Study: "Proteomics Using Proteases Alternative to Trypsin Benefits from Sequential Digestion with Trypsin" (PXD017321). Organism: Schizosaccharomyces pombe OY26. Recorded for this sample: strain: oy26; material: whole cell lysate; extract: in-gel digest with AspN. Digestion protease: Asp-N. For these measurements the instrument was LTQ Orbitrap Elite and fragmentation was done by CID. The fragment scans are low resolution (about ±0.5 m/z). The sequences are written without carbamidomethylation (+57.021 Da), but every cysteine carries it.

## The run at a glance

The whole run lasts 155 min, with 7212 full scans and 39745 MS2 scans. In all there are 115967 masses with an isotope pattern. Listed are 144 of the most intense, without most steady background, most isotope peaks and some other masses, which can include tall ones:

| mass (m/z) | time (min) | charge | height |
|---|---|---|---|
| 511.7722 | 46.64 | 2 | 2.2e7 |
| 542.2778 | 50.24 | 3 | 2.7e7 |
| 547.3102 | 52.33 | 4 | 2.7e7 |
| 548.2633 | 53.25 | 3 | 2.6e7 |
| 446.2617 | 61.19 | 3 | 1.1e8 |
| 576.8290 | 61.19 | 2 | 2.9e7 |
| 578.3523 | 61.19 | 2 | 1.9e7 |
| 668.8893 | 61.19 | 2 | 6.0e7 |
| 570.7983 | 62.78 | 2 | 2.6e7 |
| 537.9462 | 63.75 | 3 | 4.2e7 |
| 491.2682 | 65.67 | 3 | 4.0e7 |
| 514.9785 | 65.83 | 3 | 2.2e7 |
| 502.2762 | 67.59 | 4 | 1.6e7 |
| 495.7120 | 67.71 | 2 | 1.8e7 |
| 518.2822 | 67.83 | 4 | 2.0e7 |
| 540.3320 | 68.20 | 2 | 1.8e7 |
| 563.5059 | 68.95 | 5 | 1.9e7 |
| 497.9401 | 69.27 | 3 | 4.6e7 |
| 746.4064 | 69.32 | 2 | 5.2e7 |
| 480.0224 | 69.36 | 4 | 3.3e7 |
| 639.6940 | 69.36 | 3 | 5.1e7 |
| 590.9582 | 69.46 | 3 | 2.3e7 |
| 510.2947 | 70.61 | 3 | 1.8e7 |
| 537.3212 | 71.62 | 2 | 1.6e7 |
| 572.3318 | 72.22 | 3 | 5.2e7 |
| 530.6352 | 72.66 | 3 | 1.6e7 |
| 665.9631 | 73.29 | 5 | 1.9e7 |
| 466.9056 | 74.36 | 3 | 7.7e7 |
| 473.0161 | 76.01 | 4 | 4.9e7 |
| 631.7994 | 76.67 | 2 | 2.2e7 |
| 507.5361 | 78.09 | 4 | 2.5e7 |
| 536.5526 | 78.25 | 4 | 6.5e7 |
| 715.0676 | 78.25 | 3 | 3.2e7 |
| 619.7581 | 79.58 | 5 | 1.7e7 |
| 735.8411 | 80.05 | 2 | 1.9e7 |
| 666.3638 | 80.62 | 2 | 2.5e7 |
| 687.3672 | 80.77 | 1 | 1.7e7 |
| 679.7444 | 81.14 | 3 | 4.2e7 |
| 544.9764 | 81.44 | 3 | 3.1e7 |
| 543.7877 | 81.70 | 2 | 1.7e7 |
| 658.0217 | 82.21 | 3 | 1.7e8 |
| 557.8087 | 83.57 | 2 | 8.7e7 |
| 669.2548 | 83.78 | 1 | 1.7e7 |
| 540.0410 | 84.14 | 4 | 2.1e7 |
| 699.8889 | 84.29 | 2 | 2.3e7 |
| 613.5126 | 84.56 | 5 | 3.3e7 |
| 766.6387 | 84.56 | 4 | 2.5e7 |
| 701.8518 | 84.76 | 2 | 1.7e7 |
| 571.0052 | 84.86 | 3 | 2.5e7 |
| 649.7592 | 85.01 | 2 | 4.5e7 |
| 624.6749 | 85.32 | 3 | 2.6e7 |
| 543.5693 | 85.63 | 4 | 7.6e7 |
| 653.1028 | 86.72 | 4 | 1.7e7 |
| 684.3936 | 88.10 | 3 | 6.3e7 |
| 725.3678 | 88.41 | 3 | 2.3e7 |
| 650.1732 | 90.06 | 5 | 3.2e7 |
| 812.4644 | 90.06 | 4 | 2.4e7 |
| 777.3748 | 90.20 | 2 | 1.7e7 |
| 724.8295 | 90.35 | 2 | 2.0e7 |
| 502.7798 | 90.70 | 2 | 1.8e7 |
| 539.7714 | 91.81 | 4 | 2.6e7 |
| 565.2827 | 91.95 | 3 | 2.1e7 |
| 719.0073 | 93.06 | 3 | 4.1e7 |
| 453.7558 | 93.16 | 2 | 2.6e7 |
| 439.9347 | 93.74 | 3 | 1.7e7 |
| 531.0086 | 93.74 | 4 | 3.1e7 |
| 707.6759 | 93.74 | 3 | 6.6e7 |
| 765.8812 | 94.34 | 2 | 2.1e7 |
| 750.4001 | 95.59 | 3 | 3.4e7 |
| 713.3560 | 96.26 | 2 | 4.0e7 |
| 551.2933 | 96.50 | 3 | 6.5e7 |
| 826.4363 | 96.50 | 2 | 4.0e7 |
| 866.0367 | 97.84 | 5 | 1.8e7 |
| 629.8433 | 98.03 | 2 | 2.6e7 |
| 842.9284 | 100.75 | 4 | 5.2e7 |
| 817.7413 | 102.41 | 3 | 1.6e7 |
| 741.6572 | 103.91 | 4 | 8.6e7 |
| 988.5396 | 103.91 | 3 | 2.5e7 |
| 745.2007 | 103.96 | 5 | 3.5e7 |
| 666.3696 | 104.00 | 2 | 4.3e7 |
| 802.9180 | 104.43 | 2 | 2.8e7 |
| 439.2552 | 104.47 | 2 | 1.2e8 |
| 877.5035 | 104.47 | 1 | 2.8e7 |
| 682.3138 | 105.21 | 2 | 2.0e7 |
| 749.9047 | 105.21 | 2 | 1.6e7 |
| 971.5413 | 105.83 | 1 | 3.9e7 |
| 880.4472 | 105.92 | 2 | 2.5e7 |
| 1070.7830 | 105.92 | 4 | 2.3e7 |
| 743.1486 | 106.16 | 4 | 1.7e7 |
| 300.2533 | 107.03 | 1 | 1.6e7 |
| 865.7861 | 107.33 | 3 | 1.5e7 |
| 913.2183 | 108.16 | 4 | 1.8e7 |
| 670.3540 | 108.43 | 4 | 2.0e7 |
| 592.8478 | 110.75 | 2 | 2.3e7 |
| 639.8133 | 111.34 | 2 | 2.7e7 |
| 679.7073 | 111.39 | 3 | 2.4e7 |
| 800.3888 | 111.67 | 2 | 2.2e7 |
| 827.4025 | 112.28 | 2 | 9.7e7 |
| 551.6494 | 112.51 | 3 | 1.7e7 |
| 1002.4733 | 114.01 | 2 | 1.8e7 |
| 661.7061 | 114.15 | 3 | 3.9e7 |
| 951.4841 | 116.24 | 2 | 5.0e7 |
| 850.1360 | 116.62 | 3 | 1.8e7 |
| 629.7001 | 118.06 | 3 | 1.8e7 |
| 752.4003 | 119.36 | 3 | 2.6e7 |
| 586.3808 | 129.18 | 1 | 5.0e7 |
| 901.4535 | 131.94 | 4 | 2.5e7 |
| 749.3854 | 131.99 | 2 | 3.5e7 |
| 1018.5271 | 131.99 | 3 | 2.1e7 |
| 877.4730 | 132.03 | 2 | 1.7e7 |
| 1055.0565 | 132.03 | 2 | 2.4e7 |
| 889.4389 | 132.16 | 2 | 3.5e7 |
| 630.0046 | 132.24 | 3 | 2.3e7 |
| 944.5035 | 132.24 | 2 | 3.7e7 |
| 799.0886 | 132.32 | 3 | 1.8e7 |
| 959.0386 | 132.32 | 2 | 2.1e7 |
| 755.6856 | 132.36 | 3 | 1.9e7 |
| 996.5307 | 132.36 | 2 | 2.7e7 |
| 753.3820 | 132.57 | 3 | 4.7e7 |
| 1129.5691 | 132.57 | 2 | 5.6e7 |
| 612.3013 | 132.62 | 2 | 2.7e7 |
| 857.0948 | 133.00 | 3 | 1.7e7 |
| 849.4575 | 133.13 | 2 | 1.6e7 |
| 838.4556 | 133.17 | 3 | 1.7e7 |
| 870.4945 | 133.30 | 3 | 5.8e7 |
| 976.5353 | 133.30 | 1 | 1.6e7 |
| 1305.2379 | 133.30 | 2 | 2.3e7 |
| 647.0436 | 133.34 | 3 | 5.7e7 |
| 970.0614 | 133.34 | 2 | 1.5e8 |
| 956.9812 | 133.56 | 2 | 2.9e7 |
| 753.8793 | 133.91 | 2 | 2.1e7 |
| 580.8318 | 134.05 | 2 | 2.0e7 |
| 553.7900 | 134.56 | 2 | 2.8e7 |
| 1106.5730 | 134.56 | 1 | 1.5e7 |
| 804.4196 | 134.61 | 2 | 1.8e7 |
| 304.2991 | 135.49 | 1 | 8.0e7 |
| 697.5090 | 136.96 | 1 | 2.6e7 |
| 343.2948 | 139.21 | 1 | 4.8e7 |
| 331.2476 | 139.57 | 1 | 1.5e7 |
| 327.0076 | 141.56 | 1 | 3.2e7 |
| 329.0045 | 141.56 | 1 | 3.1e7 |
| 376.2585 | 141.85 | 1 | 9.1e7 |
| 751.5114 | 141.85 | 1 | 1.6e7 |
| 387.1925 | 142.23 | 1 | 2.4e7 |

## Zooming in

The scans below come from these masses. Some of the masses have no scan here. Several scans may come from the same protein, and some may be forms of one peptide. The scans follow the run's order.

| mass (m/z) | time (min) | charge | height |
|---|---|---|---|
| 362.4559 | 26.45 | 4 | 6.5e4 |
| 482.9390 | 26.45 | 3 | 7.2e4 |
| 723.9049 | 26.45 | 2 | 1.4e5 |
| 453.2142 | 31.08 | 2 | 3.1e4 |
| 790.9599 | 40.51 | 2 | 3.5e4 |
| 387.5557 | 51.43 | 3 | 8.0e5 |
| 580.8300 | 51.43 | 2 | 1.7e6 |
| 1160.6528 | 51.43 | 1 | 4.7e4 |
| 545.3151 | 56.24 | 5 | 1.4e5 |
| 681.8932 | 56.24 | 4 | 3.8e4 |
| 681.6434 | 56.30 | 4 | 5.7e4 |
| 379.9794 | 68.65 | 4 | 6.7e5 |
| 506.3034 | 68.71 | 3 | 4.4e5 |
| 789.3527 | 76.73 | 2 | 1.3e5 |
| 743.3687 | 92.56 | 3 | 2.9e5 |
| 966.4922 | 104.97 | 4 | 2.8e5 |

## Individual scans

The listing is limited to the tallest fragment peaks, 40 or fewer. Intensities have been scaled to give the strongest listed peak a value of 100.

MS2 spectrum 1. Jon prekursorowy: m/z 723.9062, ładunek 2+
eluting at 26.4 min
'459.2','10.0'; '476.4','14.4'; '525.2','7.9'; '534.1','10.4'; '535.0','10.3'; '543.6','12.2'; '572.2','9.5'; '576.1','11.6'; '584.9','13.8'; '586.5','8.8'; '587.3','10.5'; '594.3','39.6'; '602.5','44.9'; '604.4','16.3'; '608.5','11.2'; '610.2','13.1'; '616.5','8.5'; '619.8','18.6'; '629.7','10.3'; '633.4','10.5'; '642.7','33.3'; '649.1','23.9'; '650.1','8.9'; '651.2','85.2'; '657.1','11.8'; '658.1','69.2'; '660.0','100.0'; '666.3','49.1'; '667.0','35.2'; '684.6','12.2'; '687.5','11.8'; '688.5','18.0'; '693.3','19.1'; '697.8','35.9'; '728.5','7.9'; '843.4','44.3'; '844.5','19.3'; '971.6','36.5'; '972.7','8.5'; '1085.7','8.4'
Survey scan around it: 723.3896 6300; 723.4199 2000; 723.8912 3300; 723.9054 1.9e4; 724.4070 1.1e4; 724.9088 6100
Candidate: DATSARIKKNTNK [almost certain]
From: Large ribosomal subunit protein eL38A (rpl3801, Q9USR7)
Peak identities:
476.4	y_4
604.4	y_5
666.3	y_12^2+
602.5	b_6
843.4	b_8
971.6	b_9
1085.7	b_10
651.2	b_12^2+
459.2	y_4-17
586.5	y_5-18
587.3	y_5-17
844.5	b_8 M+1
972.7	b_9 M+1

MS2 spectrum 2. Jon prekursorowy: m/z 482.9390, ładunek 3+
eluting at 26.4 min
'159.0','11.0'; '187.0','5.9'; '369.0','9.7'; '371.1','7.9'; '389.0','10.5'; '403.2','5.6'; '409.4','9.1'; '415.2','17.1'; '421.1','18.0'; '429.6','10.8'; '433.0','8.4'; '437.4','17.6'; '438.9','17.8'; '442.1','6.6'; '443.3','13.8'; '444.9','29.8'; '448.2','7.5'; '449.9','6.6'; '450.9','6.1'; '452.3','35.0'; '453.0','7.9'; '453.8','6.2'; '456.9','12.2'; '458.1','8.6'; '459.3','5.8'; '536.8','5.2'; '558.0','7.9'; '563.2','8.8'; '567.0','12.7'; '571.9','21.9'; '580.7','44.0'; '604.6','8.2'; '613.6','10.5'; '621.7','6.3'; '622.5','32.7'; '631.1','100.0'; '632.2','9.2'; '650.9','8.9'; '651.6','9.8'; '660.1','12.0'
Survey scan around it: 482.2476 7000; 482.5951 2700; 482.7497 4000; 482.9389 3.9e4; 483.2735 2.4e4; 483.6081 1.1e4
Candidate: DATSARIKKNTNK [highly likely]
From: Large ribosomal subunit protein eL38A (rpl3801, Q9USR7)
Peak identities:
536.8	y_9^2+
580.7	y_10^2+
631.1	y_11^2+
421.1	y_11^3+
444.9	y_12^3+
187.0	b_2
650.9	b_12^2+
159.0	a_2

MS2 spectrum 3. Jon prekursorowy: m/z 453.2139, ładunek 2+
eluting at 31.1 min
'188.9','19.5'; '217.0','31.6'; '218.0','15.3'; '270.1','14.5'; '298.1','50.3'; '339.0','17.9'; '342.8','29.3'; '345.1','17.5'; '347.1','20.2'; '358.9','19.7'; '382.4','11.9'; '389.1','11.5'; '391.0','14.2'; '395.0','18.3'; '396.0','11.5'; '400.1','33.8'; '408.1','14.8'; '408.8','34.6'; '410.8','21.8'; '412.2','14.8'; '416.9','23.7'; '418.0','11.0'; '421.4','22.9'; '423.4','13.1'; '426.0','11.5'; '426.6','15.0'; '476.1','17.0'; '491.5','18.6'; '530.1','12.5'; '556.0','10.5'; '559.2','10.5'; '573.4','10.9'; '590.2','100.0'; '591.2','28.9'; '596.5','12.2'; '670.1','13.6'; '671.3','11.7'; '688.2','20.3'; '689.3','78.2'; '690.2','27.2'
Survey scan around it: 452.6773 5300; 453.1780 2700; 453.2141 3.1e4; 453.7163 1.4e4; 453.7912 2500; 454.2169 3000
Candidate: DTVNEEKA [almost certain]
From: Poly(A) polymerase pla1 (pla1, Q10295)
Peak identities:
347.1	y_3
476.1	y_4
590.2	y_5
689.3	y_6
345.1	y_6^2+
217.0	b_2
559.2	b_5
688.2	b_6
408.8	b_7^2+
298.1	b_3-18
412.2	b_4-18
670.1	b_6-18
188.9	a_2
591.2	y_5 M+1
690.2	y_6 M+1

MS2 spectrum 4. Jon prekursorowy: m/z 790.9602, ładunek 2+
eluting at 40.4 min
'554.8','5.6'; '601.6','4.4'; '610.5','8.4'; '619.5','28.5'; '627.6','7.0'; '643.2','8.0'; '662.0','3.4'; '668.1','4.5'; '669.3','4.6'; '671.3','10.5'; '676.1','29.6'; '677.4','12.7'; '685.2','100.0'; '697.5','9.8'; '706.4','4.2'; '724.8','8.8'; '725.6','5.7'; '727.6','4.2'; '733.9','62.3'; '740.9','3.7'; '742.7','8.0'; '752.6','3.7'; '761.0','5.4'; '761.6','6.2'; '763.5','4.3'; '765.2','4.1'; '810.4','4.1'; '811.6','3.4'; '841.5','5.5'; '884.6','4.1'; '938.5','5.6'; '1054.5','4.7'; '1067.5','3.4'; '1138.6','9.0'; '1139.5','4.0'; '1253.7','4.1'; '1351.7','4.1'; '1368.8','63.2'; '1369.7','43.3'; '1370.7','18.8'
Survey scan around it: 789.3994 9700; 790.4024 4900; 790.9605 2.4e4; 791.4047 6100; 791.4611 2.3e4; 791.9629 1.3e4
Candidate: DAKKAEKLRQSLPP [almost certain]
From: Large ribosomal subunit protein eL38A (rpl3801, Q9USR7) (or a close relative)
Peak identities:
810.4	y_7
938.5	y_8
1067.5	y_9
1138.6	y_10
643.2	b_6
1368.8	b_12
685.2	b_12^2+
619.5	b_11-18^2+
1351.7	b_12-17
733.9	y_13^2+ or b_13^2+
1139.5	y_10 M+1
1369.7	b_12 M+1

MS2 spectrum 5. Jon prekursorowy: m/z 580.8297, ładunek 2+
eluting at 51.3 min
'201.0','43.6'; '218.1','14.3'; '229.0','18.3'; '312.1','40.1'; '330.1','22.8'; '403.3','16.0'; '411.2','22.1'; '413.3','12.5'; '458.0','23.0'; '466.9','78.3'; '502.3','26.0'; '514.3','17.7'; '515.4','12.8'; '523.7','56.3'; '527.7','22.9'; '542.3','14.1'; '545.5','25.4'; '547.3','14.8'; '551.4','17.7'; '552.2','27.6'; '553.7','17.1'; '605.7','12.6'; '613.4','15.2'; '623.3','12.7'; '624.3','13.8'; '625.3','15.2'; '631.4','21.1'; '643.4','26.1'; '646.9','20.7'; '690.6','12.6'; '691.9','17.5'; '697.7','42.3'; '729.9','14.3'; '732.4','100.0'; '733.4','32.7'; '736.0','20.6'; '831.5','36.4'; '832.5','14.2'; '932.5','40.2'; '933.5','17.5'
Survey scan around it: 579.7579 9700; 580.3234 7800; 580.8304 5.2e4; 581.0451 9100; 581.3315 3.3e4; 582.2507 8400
Candidate: DLTVTEVGKKA [almost certain]
From: Large ribosomal subunit protein eL38A (rpl3801, Q9USR7)
Peak identities:
218.1	y_2
403.3	y_4
502.3	y_5
631.4	y_6
732.4	y_7
831.5	y_8
932.5	y_9
466.9	y_9^2+
523.7	y_10^2+
229.0	b_2
330.1	b_3
312.1	b_3-18
411.2	b_4-18
201.0	a_2
733.4	y_7 M+1
832.5	y_8 M+1
933.5	y_9 M+1

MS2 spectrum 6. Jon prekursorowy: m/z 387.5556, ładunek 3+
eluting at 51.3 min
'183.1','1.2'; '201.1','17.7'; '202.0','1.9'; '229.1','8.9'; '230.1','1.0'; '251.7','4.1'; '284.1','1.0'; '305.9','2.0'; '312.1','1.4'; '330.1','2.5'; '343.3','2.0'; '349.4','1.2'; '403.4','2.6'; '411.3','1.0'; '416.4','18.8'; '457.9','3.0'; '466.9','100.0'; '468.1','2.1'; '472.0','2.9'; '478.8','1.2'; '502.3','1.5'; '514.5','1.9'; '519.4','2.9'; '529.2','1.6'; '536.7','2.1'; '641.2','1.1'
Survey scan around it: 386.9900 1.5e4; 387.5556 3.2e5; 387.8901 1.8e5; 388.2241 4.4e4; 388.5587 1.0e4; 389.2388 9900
Same neutral mass as scan 5, at another charge and at about the same time. Shared peaks include scan 5's b_2, y_4 and y_9^2+.
Candidate: DLTVTEVGKKA [almost certain]
From: Large ribosomal subunit protein eL38A (rpl3801, Q9USR7)
Peak identities:
403.4	y_4
251.7	y_5^2+
416.4	y_8^2+
466.9	y_9^2+
229.1	b_2
457.9	y_9-18^2+
201.1	a_2 or y_2-17

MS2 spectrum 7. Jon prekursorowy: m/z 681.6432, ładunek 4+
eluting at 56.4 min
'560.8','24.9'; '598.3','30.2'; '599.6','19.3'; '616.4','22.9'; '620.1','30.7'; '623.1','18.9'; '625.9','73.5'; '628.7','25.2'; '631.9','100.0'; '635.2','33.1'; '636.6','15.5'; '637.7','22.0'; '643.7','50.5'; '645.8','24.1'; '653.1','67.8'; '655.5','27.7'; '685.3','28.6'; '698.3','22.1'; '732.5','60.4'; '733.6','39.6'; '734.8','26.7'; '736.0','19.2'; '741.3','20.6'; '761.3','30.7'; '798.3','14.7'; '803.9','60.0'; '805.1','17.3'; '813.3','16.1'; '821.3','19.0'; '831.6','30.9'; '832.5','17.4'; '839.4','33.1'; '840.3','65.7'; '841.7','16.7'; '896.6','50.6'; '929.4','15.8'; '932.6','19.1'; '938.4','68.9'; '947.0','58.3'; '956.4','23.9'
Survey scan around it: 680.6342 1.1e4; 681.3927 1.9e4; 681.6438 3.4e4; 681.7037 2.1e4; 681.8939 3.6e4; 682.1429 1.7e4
Candidate: DAKKAEKLRQSLPPDLTVTEVGKKA via the M+1 peak [almost certain]
From: Large ribosomal subunit protein eL38A (rpl3801, Q9USR7)
Peak identities:
732.5	y_7
831.6	y_8
932.6	y_9
803.9	y_22^3+
628.7	b_11^2+
685.3	b_12^2+
839.4	b_15^2+
947.0	b_17^2+
832.5	y_8 M+1

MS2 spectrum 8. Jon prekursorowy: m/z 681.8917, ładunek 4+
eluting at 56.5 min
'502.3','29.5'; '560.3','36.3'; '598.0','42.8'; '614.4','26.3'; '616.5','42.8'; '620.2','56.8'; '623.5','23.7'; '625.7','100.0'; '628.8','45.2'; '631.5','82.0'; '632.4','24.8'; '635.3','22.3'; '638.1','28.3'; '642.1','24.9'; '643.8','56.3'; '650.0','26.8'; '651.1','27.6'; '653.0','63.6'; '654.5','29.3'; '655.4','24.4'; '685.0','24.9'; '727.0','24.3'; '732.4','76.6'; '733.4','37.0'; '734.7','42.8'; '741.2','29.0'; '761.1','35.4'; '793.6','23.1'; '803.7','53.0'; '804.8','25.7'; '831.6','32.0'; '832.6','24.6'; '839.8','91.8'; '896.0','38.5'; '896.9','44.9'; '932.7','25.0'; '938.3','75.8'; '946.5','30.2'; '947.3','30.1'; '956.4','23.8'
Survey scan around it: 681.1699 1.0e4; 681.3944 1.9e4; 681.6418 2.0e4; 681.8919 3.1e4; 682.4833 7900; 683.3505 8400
Candidate: DAKKAEKLRQSLPPDLTVTEVGKKA via the M+2 peak [almost certain]
From: Large ribosomal subunit protein eL38A (rpl3801, Q9USR7)
Peak identities:
502.3	y_5
631.5	y_6
732.4	y_7
831.6	y_8
932.7	y_9
734.7	y_14^2+
761.1	y_21^3+
803.7	y_22^3+
685.0	b_12^2+
839.8	b_15^2+
560.3	b_15^3+
896.0	b_16^2+
598.0	b_16^3+
946.5	b_17^2+
614.4	y_6-17
632.4	y_6 M+1
733.4	y_7 M+1

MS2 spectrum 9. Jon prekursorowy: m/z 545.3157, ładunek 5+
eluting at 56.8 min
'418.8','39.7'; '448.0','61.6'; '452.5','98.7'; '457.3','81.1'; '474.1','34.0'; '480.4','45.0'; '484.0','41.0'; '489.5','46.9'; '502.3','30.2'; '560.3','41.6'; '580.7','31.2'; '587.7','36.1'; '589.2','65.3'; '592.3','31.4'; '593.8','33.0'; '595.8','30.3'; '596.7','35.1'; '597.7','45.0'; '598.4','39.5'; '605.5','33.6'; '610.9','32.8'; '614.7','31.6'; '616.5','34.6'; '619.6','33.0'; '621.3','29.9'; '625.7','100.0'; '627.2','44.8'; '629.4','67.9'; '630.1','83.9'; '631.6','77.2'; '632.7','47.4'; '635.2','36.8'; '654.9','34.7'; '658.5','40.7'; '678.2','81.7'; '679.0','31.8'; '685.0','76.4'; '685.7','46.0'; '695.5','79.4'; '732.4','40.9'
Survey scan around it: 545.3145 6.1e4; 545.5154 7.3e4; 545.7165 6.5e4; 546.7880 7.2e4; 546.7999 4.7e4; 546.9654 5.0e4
Candidate: DAKKAEKLRQSLPPDLTVTEVGKKA [highly likely]
From: Large ribosomal subunit protein eL38A (rpl3801, Q9USR7)
Peak identities:
502.3	y_5
732.4	y_7
629.4	y_12^2+
678.2	y_13^2+
685.0	b_12^2+
621.3	y_12-17^2+

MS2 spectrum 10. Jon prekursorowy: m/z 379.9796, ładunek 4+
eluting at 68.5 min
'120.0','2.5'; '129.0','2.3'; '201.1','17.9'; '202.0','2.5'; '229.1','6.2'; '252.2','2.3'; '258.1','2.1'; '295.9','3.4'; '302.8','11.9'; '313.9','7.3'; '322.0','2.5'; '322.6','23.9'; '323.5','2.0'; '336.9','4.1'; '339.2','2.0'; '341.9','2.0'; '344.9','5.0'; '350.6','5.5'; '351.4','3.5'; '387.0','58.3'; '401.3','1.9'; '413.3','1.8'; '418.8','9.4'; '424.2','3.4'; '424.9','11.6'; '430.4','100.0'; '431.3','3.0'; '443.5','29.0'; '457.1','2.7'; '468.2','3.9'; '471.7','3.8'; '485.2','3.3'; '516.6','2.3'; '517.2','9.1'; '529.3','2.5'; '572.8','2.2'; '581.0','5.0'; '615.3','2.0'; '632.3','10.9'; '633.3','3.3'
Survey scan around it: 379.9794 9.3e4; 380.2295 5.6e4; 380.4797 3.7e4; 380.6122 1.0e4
Candidate: DIKQFLEIARRK [almost certain]
From: Large ribosomal subunit protein eL38A (rpl3801, Q9USR7)
Peak identities:
322.6	y_5^2+
387.0	y_6^2+
443.5	y_7^2+
517.2	y_8^2+
581.0	y_9^2+
430.4	y_10^3+
229.1	b_2
485.2	b_4
632.3	b_5
201.1	a_2
120.0	F immonium
633.3	b_5 M+1

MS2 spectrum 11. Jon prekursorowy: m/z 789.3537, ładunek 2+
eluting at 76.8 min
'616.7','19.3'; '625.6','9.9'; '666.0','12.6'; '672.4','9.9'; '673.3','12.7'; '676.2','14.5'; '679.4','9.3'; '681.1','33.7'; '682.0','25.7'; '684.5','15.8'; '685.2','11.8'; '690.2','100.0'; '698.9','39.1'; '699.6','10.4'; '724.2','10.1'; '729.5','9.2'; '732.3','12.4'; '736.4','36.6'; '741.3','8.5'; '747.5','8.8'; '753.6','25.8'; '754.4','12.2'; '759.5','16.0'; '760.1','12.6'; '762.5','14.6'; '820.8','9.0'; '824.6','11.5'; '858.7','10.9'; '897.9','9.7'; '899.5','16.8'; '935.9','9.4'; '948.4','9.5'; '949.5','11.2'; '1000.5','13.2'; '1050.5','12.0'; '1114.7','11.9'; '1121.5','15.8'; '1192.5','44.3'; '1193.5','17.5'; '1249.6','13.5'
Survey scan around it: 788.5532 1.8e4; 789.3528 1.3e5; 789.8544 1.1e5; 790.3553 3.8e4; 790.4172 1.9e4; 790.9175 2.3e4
Candidate: DNSFNTQSRAAGFY [almost certain]
From: Protein transport protein yip1 (yip1, O94348)
Peak identities:
684.5	y_6
899.5	y_8
1000.5	y_9
1114.7	y_10
679.4	b_6
1050.5	b_9
1121.5	b_10
1192.5	b_11
1249.6	b_12
698.9	b_13^2+
1193.5	b_11 M+1

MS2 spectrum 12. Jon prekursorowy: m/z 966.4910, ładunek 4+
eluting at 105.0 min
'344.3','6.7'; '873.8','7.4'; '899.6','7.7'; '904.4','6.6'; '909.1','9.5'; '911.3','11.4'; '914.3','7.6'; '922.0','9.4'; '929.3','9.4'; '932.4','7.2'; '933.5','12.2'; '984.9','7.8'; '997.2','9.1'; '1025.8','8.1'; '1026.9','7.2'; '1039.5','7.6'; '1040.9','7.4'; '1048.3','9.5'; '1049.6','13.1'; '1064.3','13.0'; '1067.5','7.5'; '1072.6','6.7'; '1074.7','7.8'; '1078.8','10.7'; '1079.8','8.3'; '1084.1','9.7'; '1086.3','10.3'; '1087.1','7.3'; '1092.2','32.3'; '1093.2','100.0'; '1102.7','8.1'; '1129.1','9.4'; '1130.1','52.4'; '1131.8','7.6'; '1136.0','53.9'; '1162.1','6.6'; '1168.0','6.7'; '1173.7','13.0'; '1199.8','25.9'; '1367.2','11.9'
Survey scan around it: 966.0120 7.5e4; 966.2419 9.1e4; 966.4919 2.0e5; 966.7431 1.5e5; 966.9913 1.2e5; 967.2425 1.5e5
Candidate: no confident match

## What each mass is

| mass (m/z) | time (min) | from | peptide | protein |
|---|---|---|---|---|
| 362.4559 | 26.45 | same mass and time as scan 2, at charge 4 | DATSARIKKNTNK | rpl3801 |
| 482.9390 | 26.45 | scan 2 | DATSARIKKNTNK | rpl3801 |
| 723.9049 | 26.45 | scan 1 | DATSARIKKNTNK | rpl3801 |
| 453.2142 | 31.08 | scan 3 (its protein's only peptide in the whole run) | DTVNEEKA | pla1 (rests on one peptide) |
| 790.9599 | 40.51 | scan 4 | DAKKAEKLRQSLPP | rpl3801 (or a close relative) |
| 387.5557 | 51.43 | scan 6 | DLTVTEVGKKA | rpl3801 |
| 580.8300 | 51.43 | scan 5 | DLTVTEVGKKA | rpl3801 |
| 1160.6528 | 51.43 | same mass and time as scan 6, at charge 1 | DLTVTEVGKKA | rpl3801 |
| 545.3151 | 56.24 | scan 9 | DAKKAEKLRQSLPPDLTVTEVGKKA | rpl3801 |
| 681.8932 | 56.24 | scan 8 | DAKKAEKLRQSLPPDLTVTEVGKKA via the M+2 peak | rpl3801 |
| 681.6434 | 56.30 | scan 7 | DAKKAEKLRQSLPPDLTVTEVGKKA via the M+1 peak | rpl3801 |
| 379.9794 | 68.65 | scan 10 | DIKQFLEIARRK | rpl3801 |
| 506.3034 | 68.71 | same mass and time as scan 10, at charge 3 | DIKQFLEIARRK | rpl3801 |
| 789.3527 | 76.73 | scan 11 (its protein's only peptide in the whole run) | DNSFNTQSRAAGFY | yip1 (rests on one peptide) |
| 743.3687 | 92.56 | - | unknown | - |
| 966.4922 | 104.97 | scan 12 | unknown | - |

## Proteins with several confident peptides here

- Scans 1, 2, 4, 5, 6, 7, 8, 9 and 10: 5 peptides of Large ribosomal subunit protein eL38A (rpl3801, Q9USR7). These scans cover residues 7-31 and 50-74 of its 74 residues. 1 of the peptides could also come from a close relative.